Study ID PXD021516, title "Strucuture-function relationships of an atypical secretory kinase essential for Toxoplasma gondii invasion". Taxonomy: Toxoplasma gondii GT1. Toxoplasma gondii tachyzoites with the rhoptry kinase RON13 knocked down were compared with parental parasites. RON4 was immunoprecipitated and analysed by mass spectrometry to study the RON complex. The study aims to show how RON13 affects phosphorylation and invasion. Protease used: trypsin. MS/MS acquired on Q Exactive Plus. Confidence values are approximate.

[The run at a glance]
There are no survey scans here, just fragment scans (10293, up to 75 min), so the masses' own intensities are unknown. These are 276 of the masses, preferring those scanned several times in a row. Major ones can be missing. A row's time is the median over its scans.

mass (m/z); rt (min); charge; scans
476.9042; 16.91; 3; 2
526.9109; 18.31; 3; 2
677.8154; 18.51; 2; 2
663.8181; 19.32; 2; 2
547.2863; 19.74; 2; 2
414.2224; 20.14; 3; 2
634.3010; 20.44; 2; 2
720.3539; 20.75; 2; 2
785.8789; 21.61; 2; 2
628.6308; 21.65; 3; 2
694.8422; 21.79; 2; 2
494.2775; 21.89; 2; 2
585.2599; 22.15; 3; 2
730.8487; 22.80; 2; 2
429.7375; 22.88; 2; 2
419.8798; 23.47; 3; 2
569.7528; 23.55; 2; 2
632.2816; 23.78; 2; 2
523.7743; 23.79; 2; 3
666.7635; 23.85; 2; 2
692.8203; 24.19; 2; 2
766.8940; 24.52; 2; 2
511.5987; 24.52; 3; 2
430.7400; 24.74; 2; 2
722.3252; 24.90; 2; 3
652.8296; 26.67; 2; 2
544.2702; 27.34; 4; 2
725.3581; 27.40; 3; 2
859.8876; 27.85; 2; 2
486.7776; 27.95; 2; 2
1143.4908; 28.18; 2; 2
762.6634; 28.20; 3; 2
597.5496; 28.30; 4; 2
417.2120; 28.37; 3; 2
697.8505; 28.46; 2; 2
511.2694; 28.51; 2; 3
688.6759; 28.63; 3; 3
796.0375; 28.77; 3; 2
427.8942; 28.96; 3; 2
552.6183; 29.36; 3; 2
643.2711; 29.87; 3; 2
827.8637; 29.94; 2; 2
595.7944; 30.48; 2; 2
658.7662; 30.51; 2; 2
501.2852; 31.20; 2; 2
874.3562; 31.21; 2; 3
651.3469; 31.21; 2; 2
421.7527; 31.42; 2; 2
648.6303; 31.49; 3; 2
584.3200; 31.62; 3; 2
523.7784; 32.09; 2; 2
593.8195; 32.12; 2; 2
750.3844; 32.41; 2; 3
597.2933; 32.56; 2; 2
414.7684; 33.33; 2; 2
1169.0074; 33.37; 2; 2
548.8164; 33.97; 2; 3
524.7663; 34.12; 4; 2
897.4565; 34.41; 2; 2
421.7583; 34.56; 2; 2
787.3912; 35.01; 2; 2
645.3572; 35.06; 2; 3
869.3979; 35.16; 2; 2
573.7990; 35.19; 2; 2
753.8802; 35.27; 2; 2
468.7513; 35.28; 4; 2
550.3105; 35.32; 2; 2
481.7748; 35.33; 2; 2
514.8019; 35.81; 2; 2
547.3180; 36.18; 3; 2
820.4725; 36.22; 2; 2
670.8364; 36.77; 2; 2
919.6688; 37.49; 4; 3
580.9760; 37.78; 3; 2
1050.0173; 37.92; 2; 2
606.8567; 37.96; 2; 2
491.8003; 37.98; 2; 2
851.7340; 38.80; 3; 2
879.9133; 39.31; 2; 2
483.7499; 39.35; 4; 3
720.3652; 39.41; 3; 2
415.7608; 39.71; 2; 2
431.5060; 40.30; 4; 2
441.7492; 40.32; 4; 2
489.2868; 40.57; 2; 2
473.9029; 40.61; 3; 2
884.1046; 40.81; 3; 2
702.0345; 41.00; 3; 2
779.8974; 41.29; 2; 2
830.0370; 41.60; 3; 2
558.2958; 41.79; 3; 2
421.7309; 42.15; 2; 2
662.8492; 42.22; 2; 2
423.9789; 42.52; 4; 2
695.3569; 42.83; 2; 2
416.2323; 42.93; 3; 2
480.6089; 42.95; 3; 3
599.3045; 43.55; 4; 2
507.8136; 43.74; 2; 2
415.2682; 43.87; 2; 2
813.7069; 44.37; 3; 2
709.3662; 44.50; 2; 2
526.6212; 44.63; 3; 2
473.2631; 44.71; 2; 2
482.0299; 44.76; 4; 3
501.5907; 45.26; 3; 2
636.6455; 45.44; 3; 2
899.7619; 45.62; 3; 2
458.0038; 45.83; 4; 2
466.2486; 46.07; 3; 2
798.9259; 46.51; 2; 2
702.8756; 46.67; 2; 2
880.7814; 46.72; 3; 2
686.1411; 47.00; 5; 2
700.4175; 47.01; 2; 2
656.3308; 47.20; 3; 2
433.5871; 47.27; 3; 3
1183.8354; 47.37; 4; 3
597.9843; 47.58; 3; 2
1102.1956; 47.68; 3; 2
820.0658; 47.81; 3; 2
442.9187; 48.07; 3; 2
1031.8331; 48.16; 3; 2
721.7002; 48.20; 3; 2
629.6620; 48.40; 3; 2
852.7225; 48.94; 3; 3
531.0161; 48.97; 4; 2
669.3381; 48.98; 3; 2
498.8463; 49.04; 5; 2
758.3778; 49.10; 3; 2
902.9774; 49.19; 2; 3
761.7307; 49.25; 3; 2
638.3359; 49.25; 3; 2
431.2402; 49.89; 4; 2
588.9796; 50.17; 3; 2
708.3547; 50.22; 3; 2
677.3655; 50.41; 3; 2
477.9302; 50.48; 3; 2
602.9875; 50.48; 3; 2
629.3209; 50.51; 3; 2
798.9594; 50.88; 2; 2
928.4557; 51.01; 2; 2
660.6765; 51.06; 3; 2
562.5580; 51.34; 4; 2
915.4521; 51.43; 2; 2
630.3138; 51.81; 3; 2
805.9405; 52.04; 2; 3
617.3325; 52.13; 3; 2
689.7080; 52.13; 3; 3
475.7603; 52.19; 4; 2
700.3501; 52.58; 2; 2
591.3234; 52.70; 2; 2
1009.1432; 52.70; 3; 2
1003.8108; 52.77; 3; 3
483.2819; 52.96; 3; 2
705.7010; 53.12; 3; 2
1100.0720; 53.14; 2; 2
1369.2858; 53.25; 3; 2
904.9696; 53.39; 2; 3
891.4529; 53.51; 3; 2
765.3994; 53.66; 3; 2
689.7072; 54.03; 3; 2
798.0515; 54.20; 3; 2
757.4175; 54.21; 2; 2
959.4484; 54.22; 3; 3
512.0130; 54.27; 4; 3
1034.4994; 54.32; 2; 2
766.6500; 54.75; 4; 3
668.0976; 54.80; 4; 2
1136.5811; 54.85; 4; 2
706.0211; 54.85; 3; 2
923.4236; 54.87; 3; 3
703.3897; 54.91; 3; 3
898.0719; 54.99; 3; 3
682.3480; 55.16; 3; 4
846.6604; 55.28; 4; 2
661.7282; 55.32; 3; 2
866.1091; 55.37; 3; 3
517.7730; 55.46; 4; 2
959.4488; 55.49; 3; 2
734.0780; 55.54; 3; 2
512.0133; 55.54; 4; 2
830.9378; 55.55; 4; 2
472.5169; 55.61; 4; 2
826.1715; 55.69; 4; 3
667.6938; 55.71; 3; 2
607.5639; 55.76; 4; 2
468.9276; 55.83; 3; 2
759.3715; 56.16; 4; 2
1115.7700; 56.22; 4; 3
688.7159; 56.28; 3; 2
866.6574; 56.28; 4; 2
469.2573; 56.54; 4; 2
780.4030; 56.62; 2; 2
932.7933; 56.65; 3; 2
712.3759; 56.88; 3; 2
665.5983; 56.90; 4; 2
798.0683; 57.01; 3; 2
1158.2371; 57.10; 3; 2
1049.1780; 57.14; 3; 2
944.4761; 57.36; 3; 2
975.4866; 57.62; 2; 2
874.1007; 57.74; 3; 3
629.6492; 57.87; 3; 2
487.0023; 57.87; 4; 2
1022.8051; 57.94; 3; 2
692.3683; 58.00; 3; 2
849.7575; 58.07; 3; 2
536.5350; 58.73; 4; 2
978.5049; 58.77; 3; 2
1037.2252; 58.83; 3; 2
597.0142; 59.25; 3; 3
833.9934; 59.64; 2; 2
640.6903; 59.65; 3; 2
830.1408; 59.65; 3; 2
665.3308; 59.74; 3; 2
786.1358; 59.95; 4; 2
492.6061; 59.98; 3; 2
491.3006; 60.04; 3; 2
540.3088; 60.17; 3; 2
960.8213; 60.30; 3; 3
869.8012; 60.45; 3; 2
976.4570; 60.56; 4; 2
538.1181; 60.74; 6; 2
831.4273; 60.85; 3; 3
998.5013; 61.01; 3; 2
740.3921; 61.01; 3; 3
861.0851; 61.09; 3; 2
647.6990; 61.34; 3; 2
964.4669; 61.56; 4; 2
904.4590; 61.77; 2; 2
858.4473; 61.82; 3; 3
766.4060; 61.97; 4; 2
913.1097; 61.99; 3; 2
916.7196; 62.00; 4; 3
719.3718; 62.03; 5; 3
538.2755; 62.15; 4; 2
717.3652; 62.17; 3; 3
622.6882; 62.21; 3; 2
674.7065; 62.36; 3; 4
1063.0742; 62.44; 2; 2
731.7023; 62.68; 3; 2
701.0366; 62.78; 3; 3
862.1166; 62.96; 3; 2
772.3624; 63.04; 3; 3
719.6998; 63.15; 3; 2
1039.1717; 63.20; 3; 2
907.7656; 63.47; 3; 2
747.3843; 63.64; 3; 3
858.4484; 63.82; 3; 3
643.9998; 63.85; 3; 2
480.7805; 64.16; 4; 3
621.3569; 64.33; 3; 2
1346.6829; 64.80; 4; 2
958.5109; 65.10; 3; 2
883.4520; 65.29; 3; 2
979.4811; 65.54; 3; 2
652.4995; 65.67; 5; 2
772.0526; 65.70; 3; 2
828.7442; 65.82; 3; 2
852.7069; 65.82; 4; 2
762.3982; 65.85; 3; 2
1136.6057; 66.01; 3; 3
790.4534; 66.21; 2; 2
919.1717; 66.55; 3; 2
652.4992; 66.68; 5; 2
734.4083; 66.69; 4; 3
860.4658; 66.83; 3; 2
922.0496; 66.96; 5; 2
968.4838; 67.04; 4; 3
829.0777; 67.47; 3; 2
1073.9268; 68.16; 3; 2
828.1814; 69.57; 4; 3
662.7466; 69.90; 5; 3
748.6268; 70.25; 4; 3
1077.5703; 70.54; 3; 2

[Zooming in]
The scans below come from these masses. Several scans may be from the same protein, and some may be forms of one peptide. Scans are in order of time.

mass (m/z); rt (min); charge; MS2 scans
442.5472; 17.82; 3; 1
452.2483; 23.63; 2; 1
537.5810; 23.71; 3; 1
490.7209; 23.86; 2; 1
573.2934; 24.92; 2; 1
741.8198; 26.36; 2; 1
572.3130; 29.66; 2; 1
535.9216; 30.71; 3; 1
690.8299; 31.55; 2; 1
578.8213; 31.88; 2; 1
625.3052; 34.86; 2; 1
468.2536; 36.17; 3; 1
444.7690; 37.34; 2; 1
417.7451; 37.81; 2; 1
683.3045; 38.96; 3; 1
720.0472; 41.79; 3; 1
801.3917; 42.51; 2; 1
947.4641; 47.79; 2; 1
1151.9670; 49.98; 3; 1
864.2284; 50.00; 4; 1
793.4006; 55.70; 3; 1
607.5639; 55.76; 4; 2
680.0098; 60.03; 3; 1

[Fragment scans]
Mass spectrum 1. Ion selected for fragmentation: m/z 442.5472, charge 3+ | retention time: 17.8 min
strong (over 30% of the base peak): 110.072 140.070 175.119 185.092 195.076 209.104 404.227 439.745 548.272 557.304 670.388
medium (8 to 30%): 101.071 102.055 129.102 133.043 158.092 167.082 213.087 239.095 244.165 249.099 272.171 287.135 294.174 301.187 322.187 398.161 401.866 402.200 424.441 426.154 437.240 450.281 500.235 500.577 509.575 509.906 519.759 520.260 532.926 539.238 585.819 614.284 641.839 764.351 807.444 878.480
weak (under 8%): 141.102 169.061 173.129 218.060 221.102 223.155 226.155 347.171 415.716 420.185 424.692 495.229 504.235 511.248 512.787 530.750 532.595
Top candidate: ETGC(cam)AHLGAQGPK, probability 99%
Fragment ions: 244.165 [y2+], 301.187 [y3+], 557.304 [y6+], 670.388 [y7+], 807.444 [y8+], 404.227 [y8++], 878.480 [y9+], 439.745 [y9++], 519.759 [y10++], 548.272 [y11++], 129.102 [y1-H2O+], 226.155 [y2-H2O+], 511.248 [y10-NH3++], 213.087 [b2-H2O+], 102.055 [a1+], 209.104 [int(AH)], 218.060 [int(GC(cam))], 322.187 [int(AHL)], 426.154 [int(GC(cam)AH)], 101.071 [imm Q], 110.072 [imm H], 133.043 [imm C(cam)], 520.260 [y10++ isotope]

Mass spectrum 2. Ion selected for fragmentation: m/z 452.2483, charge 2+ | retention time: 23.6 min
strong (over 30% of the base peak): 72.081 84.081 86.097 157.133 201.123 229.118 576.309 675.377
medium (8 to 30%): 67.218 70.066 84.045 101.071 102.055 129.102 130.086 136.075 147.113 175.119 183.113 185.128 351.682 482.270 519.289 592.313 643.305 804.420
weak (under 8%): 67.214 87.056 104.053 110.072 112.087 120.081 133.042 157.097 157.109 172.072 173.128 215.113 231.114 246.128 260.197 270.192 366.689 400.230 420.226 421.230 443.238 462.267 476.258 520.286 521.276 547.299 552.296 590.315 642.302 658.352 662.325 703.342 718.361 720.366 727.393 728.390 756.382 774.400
Top candidate: VEVGGSSLR, probability 99%
Fragment ions: 175.119 [y1+], 462.267 [y4+], 519.289 [y5+], 576.309 [y6+], 675.377 [y7+], 804.420 [y8+], 229.118 [b2+], 157.109 [y1-H2O+], 270.192 [y2-H2O+], 658.352 [y7-NH3+], 201.123 [a2+], 443.238 [prec-H2O++], 129.102 [int(VG-CO)], 157.097 [int(VG)], 72.081 [imm V], 84.045 [imm E-H2O], 86.097 [imm L/I], 102.055 [imm E], 112.087 [imm R-NH3]

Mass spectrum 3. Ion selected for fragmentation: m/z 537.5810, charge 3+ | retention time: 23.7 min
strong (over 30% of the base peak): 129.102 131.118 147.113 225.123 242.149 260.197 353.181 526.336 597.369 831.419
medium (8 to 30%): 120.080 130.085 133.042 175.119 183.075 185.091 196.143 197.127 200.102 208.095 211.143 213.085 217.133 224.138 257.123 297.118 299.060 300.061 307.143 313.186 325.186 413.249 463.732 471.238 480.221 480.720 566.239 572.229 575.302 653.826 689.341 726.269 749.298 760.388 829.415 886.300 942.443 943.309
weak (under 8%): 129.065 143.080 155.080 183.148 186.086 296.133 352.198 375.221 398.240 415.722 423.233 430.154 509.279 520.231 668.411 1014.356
Top candidate: KAAAALAAGC(cam)C(cam)C(cam)VC(cam)K, probability 99%
Fragment ions: 147.113 [y1+], 307.143 [y2+], 566.239 [y4+], 726.269 [y5+], 886.300 [y6+], 943.309 [y7+], 1014.356 [y8+], 413.249 [b5+], 526.336 [b6+], 597.369 [b7+], 668.411 [b8+], 129.102 [y1-H2O+], 130.085 [y1-NH3+], 325.186 [b4-NH3+], 200.102 [int(AAG)], 313.186 [int(LAAG)], 133.042 [imm C(cam)]

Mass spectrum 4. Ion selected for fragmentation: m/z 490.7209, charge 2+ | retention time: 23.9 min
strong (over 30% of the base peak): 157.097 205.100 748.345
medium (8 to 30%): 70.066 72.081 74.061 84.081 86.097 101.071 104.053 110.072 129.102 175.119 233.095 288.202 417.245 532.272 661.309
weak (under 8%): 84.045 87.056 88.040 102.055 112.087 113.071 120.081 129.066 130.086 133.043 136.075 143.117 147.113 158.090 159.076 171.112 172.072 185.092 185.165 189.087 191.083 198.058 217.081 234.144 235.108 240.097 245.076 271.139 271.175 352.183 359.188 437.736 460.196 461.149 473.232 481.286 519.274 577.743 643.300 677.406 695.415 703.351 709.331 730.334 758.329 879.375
Top candidate: TMSEDELR, probability 99%
Fragment ions: 175.119 [y1+], 288.202 [y2+], 417.245 [y3+], 532.272 [y4+], 661.309 [y5+], 748.345 [y6+], 233.095 [b2+], 158.090 [y1-NH3+], 271.175 [y2-NH3+], 643.300 [y5-H2O+], 730.334 [y6-H2O+], 74.061 [a1+], 205.100 [a2+], 189.087 [int(SE-CO)], 217.081 [int(SE)], 245.076 [int(ED)], 461.149 [int(SEDE)], 84.045 [imm E-H2O], 86.097 [imm L/I], 88.040 [imm D], 102.055 [imm E], 104.053 [imm M], 112.087 [imm R-NH3]

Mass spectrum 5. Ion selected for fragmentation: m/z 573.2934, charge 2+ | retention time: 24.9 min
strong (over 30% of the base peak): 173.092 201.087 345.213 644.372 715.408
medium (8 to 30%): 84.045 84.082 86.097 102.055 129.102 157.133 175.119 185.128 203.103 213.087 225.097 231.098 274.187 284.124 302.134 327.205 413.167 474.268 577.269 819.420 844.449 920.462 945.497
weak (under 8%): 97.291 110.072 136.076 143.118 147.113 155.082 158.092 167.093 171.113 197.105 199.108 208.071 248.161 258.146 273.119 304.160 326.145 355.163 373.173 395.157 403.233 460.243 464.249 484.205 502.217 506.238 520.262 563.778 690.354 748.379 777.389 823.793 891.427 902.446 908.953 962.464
Top candidate: AETEAAVAEVR, probability 99%
Fragment ions: 175.119 [y1+], 274.187 [y2+], 403.233 [y3+], 474.268 [y4+], 644.372 [y6+], 715.408 [y7+], 844.449 [y8+], 945.497 [y9+], 201.087 [b2+], 302.134 [b3+], 502.217 [b5+], 158.092 [y1-NH3+], 464.249 [y9-H2O++], 284.124 [b3-H2O+], 413.167 [b4-H2O+], 484.205 [b5-H2O+], 173.092 [a2+], 143.118 [int(AV-CO)], 171.113 [int(AV)], 203.103 [int(ET-CO)], 213.087 [int(ET-H2O)], 231.098 [int(ET)], 373.173 [int(TEAA)], 84.045 [imm E-H2O], 102.055 [imm E]

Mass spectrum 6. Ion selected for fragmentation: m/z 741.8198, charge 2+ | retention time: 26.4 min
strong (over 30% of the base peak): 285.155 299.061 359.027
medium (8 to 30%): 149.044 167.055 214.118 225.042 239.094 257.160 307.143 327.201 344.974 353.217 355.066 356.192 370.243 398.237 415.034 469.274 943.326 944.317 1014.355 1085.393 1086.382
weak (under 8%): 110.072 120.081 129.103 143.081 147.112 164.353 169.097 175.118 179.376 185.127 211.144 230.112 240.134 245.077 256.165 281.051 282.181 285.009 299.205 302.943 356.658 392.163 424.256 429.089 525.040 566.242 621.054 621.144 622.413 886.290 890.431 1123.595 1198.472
Against scan 3, the neutral mass is about 128.10 Da lighter. The peaks in common include that scan's y1+, y2+, y4+, y6+, y7+ and y8+. Shifted by that mass: scan 3's b5+ to 285.155 (b4+ here), b6+ to 398.237 (b5+ here), b7+ to 469.274 (b6+ here).
Top candidate: AAAALAAGC(cam)C(cam)C(cam)VC(cam)K, probability 99%
Fragment ions: 147.112 [y1+], 307.143 [y2+], 566.242 [y4+], 886.290 [y6+], 943.326 [y7+], 1014.355 [y8+], 1085.393 [y9+], 1198.472 [y10+], 143.081 [b2+], 214.118 [b3+], 285.155 [b4+], 398.237 [b5+], 469.274 [b6+], 129.103 [y1-H2O+], 257.160 [a4+], 370.243 [a5+], 256.165 [int(AAL)], 327.201 [int(AAAL)]

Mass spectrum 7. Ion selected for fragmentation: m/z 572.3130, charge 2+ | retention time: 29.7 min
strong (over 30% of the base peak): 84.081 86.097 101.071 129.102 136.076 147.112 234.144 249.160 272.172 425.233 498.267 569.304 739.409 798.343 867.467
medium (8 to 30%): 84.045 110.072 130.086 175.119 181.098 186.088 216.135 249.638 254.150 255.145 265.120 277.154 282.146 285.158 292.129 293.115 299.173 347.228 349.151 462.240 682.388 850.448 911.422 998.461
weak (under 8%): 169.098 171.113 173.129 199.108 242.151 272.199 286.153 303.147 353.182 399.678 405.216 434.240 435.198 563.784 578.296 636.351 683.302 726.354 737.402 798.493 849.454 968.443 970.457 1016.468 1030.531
Top candidate: IYQGIAPEPR, probability 99%
Fragment ions: 175.119 [y1+], 272.172 [y2+], 498.267 [y4+], 569.304 [y5+], 285.158 [y5++], 682.388 [y6+], 739.409 [y7+], 867.467 [y8+], 434.240 [y8++], 1030.531 [y9+], 277.154 [b2+], 405.216 [b3+], 255.145 [y2-NH3+], 849.454 [y8-H2O+], 850.448 [y8-NH3+], 425.233 [y8-H2O++], 249.160 [a2+], 169.098 [int(AP)], 171.113 [int(GI)], 186.088 [int(QG)], 242.151 [int(GIA)], 292.129 [int(YQ)], 299.173 [int(QGI)], 349.151 [int(YQG)], 84.045 [imm E-H2O], 86.097 [imm L/I], 101.071 [imm Q], 136.076 [imm Y]
Probable co-eluting peptide: YRDTFDLSK [z=2] - 147.112 [y1+], 234.144 [y2+], 347.228 [y3+], 435.198 [b3+], 798.343 [b6+], 911.422 [b7+], 998.461 [b8+]

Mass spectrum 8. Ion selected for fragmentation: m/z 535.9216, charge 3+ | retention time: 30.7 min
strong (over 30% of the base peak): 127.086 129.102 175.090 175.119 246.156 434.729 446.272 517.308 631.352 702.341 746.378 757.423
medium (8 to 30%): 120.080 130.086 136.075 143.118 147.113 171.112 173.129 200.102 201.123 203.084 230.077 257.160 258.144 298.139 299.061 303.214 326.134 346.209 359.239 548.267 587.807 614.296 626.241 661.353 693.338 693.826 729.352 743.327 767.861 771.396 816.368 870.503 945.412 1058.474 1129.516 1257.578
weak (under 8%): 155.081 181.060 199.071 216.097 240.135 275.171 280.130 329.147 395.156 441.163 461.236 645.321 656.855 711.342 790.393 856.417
Top candidate: AMNDRLDELSDAQK, probability 99%
Fragment ions: 147.113 [y1+], 275.171 [y2+], 346.209 [y3+], 461.236 [y4+], 548.267 [y5+], 661.353 [y6+], 790.393 [y7+], 587.807 [y10++], 645.321 [y11++], 702.341 [y12++], 767.861 [y13++], 203.084 [b2+], 816.368 [b7+], 945.412 [b8+], 129.102 [y1-H2O+], 130.086 [y1-NH3+], 257.160 [y2-H2O+], 258.144 [y2-NH3+], 693.338 [y12-H2O++], 693.826 [y12-NH3++], 175.090 [a2+]

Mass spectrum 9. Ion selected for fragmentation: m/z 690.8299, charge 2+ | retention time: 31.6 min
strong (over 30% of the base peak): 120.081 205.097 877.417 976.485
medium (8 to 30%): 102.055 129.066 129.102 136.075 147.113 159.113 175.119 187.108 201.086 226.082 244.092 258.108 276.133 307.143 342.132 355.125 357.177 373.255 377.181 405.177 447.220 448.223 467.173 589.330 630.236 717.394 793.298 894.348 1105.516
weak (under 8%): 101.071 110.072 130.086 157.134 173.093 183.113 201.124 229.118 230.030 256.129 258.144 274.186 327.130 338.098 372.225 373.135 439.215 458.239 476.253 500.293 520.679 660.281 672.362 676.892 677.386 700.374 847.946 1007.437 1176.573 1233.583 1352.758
Top candidate: FGAEVC(cam)QSEVVR, probability 99%
Fragment ions: 175.119 [y1+], 274.186 [y2+], 373.255 [y3+], 589.330 [y5+], 717.394 [y6+], 877.417 [y7+], 439.215 [y7++], 976.485 [y8+], 1105.516 [y9+], 1176.573 [y10+], 1233.583 [y11+], 205.097 [b2+], 276.133 [b3+], 405.177 [b4+], 377.181 [a4+], 129.066 [int(GA)], 173.093 [int(AE-CO)], 201.086 [int(AE)], 201.124 [int(EV-CO)], 229.118 [int(EV)], 258.108 [int(GAE)], 357.177 [int(GAEV)], 101.071 [imm Q], 102.055 [imm E], 120.081 [imm F]

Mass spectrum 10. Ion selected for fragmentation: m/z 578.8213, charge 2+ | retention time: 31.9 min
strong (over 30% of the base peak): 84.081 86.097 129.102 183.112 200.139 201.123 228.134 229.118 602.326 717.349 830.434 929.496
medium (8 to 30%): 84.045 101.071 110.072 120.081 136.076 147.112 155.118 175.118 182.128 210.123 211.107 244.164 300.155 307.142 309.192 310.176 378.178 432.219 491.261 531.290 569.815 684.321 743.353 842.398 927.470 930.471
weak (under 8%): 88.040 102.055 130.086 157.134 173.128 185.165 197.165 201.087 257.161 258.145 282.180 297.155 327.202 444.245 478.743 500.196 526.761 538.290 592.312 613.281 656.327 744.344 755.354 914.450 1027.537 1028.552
Top candidate: QVVLDAVQER, probability 99%
Fragment ions: 175.118 [y1+], 432.219 [y3+], 531.290 [y4+], 602.326 [y5+], 717.349 [y6+], 830.434 [y7+], 929.496 [y8+], 228.134 [b2+], 327.202 [b3+], 210.123 [b2-H2O+], 211.107 [b2-NH3+], 309.192 [b3-H2O+], 310.176 [b3-NH3+], 538.290 [b5-NH3+], 101.071 [a1+], 200.139 [a2+], 569.815 [prec-H2O++], 201.123 [int(LD-CO)], 229.118 [int(LD)], 300.155 [int(LDA)], 84.045 [imm E-H2O], 86.097 [imm L/I], 88.040 [imm D], 102.055 [imm E]

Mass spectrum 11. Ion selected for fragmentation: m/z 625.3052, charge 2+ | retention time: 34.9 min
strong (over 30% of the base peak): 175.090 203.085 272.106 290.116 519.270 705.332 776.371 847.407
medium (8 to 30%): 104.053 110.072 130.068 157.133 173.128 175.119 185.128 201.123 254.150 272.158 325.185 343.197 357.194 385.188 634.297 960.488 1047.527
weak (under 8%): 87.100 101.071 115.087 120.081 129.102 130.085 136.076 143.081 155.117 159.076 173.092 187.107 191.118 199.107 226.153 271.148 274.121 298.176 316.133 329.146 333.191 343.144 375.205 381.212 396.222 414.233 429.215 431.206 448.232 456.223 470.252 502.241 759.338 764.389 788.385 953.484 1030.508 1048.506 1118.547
Top candidate: MASLAAADAC(cam)IR, probability 99%
Fragment ions: 175.119 [y1+], 448.232 [y3+], 519.270 [y4+], 634.297 [y5+], 705.332 [y6+], 776.371 [y7+], 847.407 [y8+], 960.488 [y9+], 1047.527 [y10+], 203.085 [b2+], 290.116 [b3+], 431.206 [y3-NH3+], 502.241 [y4-NH3+], 759.338 [y7-NH3+], 272.106 [b3-H2O+], 385.188 [b4-H2O+], 456.223 [b5-H2O+], 175.090 [a2+], 115.087 [int(AA-CO)], 143.081 [int(AA)], 157.133 [int(LA-CO)], 159.076 [int(AS)], 173.128 [int(SL-CO)], 185.128 [int(LA)], 201.123 [int(SL)], 254.150 [int(ASL-H2O)], 272.158 [int(ASL)], 274.121 [int(C(cam)I)], 329.146 [int(AAAD)], 343.197 [int(ASLA)], 104.053 [imm M]

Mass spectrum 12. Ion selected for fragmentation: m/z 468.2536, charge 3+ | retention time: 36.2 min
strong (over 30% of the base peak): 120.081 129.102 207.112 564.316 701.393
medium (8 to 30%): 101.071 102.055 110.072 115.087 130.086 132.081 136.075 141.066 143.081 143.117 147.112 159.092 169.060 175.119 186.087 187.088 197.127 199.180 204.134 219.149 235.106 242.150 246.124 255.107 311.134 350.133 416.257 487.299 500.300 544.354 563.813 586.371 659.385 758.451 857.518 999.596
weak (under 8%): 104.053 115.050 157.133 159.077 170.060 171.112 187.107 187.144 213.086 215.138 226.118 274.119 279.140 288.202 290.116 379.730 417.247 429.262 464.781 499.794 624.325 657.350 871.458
Top candidate: ANSMAAVVDQIRK, probability 99%
Fragment ions: 147.112 [y1+], 544.354 [y4+], 659.385 [y5+], 758.451 [y6+], 379.730 [y6++], 857.518 [y7+], 429.262 [y7++], 464.781 [y8++], 999.596 [y9+], 500.300 [y9++], 186.087 [b2+], 129.102 [y1-H2O+], 130.086 [y1-NH3+], 657.350 [y12-H2O++], 169.060 [b2-NH3+], 255.107 [b3-H2O+], 101.071 [imm Q], 104.053 [imm M]

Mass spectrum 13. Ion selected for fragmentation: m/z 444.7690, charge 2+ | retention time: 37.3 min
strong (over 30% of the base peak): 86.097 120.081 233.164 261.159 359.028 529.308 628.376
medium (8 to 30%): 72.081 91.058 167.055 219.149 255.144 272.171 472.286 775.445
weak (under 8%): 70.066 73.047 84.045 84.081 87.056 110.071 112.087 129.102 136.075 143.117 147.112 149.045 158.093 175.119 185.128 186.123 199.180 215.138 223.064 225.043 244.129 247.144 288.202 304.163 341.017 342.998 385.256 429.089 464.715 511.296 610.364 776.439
Top candidate: LFVGSIPR, probability 99%
Fragment ions: 175.119 [y1+], 272.171 [y2+], 385.256 [y3+], 472.286 [y4+], 529.308 [y5+], 628.376 [y6+], 775.445 [y7+], 261.159 [b2+], 158.093 [y1-NH3+], 255.144 [y2-NH3+], 511.296 [y5-H2O+], 610.364 [y6-H2O+], 233.164 [a2+], 219.149 [int(FV-CO)], 244.129 [int(VGS)], 247.144 [int(FV)], 304.163 [int(FVG)], 70.066 [imm P], 72.081 [imm V], 86.097 [imm L/I], 112.087 [imm R-NH3], 120.081 [imm F]

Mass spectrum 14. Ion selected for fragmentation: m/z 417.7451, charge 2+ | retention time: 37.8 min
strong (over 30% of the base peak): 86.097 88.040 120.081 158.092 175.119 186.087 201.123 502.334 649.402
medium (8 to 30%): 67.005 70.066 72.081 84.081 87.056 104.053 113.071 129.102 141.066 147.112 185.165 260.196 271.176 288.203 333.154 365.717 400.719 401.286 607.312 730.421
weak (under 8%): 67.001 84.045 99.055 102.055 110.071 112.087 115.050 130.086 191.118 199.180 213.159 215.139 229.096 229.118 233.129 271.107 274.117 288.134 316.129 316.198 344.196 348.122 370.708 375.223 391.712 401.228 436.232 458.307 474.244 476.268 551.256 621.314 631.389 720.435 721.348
Top candidate: NAFTLIR, probability 99%
Fragment ions: 175.119 [y1+], 288.203 [y2+], 401.286 [y3+], 502.334 [y4+], 649.402 [y5+], 720.435 [y6+], 186.087 [b2+], 333.154 [b3+], 271.176 [y2-NH3+], 631.389 [y5-H2O+], 316.198 [y5-H2O++], 316.129 [b3-NH3+], 87.056 [a1+], 158.092 [a2+], 215.139 [int(TL)], 86.097 [imm L/I], 112.087 [imm R-NH3], 120.081 [imm F]

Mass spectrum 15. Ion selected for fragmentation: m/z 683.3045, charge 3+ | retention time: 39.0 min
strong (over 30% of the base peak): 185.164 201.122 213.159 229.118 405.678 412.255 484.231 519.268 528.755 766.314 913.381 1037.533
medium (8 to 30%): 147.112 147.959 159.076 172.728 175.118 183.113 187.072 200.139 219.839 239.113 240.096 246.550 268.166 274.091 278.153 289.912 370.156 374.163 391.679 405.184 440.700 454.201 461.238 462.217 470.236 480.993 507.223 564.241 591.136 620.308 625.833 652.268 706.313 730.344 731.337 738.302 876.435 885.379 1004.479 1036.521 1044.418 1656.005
Top candidate: DAQEHANFMQQQLNDMK, probability 99%
Fragment ions: 147.112 [y1+], 278.153 [y2+], 507.223 [y4+], 620.308 [y5+], 876.435 [y7+], 1004.479 [y8+], 187.072 [b2+], 652.268 [b6+], 766.314 [b7+], 913.381 [b8+], 1044.418 [b9+], 730.344 [y6-H2O+], 731.337 [y6-NH3+], 159.076 [a2+]

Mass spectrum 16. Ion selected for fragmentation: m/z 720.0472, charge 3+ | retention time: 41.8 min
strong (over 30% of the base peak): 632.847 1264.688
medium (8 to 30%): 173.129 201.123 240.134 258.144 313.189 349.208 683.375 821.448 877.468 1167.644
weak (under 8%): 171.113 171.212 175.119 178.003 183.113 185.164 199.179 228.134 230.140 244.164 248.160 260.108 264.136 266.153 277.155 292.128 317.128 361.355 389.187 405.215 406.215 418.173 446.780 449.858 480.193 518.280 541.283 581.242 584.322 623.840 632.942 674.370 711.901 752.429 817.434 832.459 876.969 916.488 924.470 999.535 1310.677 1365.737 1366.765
Top candidate: VTGMQYLTPPAHEALTVTTK, probability 99%
Fragment ions: 248.160 [y2+], 349.208 [y3+], 999.535 [y9+], 1167.644 [y11+], 584.322 [y11++], 1264.688 [y12+], 632.847 [y12++], 1365.737 [y13+], 683.375 [y13++], 821.448 [y15++], 201.123 [b2+], 258.144 [b3+], 389.187 [b4+], 623.840 [y12-H2O++], 674.370 [y13-H2O++], 876.969 [y16-NH3++], 183.113 [b2-H2O+], 240.134 [b3-H2O+], 173.129 [a2+], 260.108 [int(MQ)], 264.136 [int(QY-CO)], 277.155 [int(YL)], 292.128 [int(QY)], 317.128 [int(GMQ)], 405.215 [int(QYL)], 418.173 [int(TGMQ)], 480.193 [int(GMQY)]

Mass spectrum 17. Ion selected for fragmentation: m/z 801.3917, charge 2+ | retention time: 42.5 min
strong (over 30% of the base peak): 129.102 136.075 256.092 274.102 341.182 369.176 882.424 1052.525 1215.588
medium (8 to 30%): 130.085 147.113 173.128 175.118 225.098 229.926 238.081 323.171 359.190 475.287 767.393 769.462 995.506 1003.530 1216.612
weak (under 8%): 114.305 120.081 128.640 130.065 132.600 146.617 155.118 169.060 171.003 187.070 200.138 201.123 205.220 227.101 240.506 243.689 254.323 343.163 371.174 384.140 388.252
Top candidate: EGSIYGLDEYSQIK, probability 99%
Fragment ions: 147.113 [y1+], 388.252 [y3+], 475.287 [y4+], 767.393 [y6+], 882.424 [y7+], 995.506 [y8+], 1052.525 [y9+], 1215.588 [y10+], 187.070 [b2+], 274.102 [b3+], 129.102 [y1-H2O+], 130.085 [y1-NH3+], 169.060 [b2-H2O+], 256.092 [b3-H2O+], 369.176 [b4-H2O+], 173.128 [int(SI-CO)], 201.123 [int(SI)], 136.075 [imm Y]

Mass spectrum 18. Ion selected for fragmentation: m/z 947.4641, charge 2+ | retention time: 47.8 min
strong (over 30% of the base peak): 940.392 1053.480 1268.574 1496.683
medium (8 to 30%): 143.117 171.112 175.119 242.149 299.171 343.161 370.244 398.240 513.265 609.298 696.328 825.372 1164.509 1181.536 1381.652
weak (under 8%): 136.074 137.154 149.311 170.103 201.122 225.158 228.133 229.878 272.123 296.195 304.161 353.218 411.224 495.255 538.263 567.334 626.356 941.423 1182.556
Top candidate: GIAGVDISQLDESASFER, probability 99%
Fragment ions: 175.119 [y1+], 304.161 [y2+], 538.263 [y4+], 609.298 [y5+], 696.328 [y6+], 825.372 [y7+], 940.392 [y8+], 1053.480 [y9+], 1181.536 [y10+], 1268.574 [y11+], 1381.652 [y12+], 1496.683 [y13+], 171.112 [b2+], 242.149 [b3+], 299.171 [b4+], 398.240 [b5+], 513.265 [b6+], 626.356 [b7+], 1164.509 [y10-NH3+], 495.255 [b6-H2O+], 143.117 [a2+], 370.244 [a5+], 201.122 [int(IS)], 228.133 [int(AGV)], 272.123 [int(GVD)], 343.161 [int(AGVD)]

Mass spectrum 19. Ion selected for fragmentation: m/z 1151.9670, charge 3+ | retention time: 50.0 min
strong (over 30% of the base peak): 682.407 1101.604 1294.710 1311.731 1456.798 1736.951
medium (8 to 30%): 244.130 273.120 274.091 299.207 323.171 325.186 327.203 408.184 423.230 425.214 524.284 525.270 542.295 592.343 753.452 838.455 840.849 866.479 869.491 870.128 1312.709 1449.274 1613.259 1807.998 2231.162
Top candidate: GVSQGLPGGLPVAATNNLAPLSQPLPHNAPPVEIK, probability 90%
Fragment ions: 682.407 [y6+], 753.452 [y7+], 1101.604 [y10+], 1311.731 [y12+], 1736.951 [y16+], 1807.998 [y17+], 1294.710 [y25++], 1456.798 [y29++], 244.130 [b3+], 542.295 [b6+], 866.479 [b10+], 524.284 [b6-H2O+], 525.270 [b6-NH3+], 273.120 [int(SQG)], 325.186 [int(GLPG)]

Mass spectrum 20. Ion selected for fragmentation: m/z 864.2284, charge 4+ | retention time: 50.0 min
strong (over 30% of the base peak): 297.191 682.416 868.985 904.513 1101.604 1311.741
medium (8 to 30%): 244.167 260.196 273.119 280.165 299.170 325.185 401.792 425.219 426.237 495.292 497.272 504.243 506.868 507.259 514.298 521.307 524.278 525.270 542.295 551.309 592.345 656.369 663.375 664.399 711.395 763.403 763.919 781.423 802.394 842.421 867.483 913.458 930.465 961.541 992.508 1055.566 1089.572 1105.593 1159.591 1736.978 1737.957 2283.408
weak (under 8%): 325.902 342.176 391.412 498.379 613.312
The same neutral mass as scan 19, at another charge and at about the same time. Recurring here: that scan's b6+, y6+, y10+, y12+ and y16+.
Top candidate: GVSQGLPGGLPVAATNNLAPLSQPLPHNAPPVEIK, probability 90%
Fragment ions: 260.196 [y2+], 682.416 [y6+], 867.483 [y8+], 1101.604 [y10+], 551.309 [y10++], 1311.741 [y12+], 656.369 [y12++], 763.919 [y14++], 1736.978 [y16+], 868.985 [y16++], 904.513 [y17++], 542.295 [b6+], 664.399 [y6-H2O+], 711.395 [y13-H2O++], 524.278 [b6-H2O+], 525.270 [b6-NH3+], 514.298 [a6+], 273.119 [int(SQG)], 299.170 [int(QGL)], 325.185 [int(GLPG)], 342.176 [int(NNL)], 426.237 [int(PLSQ)], 521.307 [int(PGGLPV)]

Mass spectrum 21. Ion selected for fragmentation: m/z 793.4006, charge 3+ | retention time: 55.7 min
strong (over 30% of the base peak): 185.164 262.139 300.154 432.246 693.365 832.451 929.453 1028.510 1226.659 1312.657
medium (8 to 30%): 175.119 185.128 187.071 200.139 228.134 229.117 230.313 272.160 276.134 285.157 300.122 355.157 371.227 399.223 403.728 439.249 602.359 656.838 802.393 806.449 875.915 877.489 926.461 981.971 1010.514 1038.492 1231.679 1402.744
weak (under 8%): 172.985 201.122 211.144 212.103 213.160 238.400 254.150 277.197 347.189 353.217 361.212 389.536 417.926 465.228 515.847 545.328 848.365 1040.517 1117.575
Top candidate: ADLVQTFSGFGNIVSC(cam)HIAVDK, probability 99%
Fragment ions: 262.139 [y2+], 361.212 [y3+], 432.246 [y4+], 545.328 [y5+], 929.453 [y8+], 465.228 [y8++], 1028.510 [y9+], 1312.657 [y12+], 656.838 [y12++], 802.393 [y15++], 875.915 [y16++], 926.461 [y17++], 187.071 [b2+], 300.154 [b3+], 399.223 [b4+], 1010.514 [y9-H2O+], 981.971 [y18-NH3++], 272.160 [a3+], 371.227 [a4+], 185.128 [int(IA)], 185.164 [int(LV-CO)], 200.139 [int(VQ-CO)], 201.122 [int(DL-CO)], 213.160 [int(LV)], 228.134 [int(VQ)], 229.117 [int(DL)], 285.157 [int(GNI)]

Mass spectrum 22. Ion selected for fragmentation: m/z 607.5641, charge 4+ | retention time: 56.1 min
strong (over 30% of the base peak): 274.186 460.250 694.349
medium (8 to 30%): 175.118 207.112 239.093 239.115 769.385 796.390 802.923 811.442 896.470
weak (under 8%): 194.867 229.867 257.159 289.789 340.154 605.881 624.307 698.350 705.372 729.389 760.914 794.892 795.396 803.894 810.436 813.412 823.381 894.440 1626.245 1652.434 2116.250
Top candidate: VPHTVDEEALRPIFESFGEVR, probability 90%
Fragment ions: 175.118 [y1+], 274.186 [y2+], 460.250 [y4+], 694.349 [y6+], 823.381 [y7+], 760.914 [y13++], 729.389 [b13++], 802.923 [b14++], 257.159 [y2-NH3+], 239.115 [int(HT)]

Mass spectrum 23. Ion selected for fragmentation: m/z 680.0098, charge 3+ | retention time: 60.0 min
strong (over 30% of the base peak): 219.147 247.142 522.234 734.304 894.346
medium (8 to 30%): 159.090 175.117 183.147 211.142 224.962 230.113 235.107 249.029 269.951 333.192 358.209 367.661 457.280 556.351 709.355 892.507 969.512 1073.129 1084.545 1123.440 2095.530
Top candidate: FVLPIFVVTQC(cam)PDSMER, probability 90%
Fragment ions: 175.117 [y1+], 522.234 [y4+], 734.304 [y6+], 367.661 [y6++], 894.346 [y7+], 1123.440 [y9+], 247.142 [b2+], 457.280 [b4+], 219.147 [a2+], 183.147 [int(LP-CO)], 211.142 [int(LP)], 230.113 [int(TQ)], 358.209 [int(PIF)]

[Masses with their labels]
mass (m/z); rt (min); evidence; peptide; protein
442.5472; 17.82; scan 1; ETGC(cam)AHLGAQGPK; RNA recognition motif-containing protein (A0A125YJ74)
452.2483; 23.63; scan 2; VEVGGSSLR; Transmembrane protein (A0A125YNH9)
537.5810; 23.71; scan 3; KAAAALAAGC(cam)C(cam)C(cam)VC(cam)K; NADP-dependent succinate-semialdehyde dehydrogenase (S7W7U1)
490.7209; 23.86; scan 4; TMSEDELR; RNA recognition motif-containing protein (A0A125YJ74)
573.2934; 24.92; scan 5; AETEAAVAEVR; Transmembrane protein (A0A125YNH9)
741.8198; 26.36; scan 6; AAAALAAGC(cam)C(cam)C(cam)VC(cam)K; NADP-dependent succinate-semialdehyde dehydrogenase (S7W7U1)
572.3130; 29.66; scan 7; IYQGIAPEPR; Transmembrane protein (A0A125YNH9)
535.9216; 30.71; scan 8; AMNDRLDELSDAQK; Transmembrane protein (A0A125YNH9)
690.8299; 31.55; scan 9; FGAEVC(cam)QSEVVR; NADP-dependent succinate-semialdehyde dehydrogenase (S7W7U1)
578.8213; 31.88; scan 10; QVVLDAVQER; Putative GAMM1 protein (S7UMB6)
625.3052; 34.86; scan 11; MASLAAADAC(cam)IR; RNA recognition motif-containing protein (A0A125YJ74)
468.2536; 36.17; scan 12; ANSMAAVVDQIRK; Transmembrane protein (A0A125YNH9)
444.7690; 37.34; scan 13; LFVGSIPR; RNA recognition motif-containing protein (A0A125YJ74)
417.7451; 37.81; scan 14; NAFTLIR; Transmembrane protein (A0A125YNH9)
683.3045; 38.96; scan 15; DAQEHANFMQQQLNDMK; Transmembrane protein (A0A125YNH9)
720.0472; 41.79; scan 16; VTGMQYLTPPAHEALTVTTK; Transmembrane protein (A0A125YNH9)
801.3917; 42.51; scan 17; EGSIYGLDEYSQIK; NADP-dependent succinate-semialdehyde dehydrogenase (S7W7U1)
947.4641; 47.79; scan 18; GIAGVDISQLDESASFER; Transmembrane protein (A0A125YNH9)
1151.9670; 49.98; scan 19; GVSQGLPGGLPVAATNNLAPLSQPLPHNAPPVEIK; RNA recognition motif-containing protein (A0A125YJ74)
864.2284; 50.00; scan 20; GVSQGLPGGLPVAATNNLAPLSQPLPHNAPPVEIK; RNA recognition motif-containing protein (A0A125YJ74)
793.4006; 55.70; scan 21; ADLVQTFSGFGNIVSC(cam)HIAVDK; RNA recognition motif-containing protein (A0A125YJ74)
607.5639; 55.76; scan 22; VPHTVDEEALRPIFESFGEVR; RNA recognition motif-containing protein (A0A125YJ74)
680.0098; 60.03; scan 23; FVLPIFVVTQC(cam)PDSMER; Transmembrane protein (A0A125YNH9)

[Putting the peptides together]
- Scans 1, 4, 11, 13, 19, 20, 21 and 22: 7 peptides of RNA recognition motif-containing protein (TGGT1_268200, A0A125YJ74). These scans cover residues 44-56, 69-103, 109-129, 150-161, 207-222 and 422-443 of its 648 residues.
- Scans 2, 5, 7, 8, 12, 14, 15, 16, 18 and 23: 10 peptides of Transmembrane protein (TGGT1_212300, A0A125YNH9). These scans cover residues 104-114, 133-146, 254-270, 291-308, 325-341, 391-410, 504-522, 531-537 and 631-643 of its 683 residues.
- Scans 3, 6, 9 and 17: 4 peptides of NADP-dependent succinate-semialdehyde dehydrogenase (TGGT1_257480, S7W7U1). These scans cover residues 355-369, 408-419 and 687-700 of its 709 residues.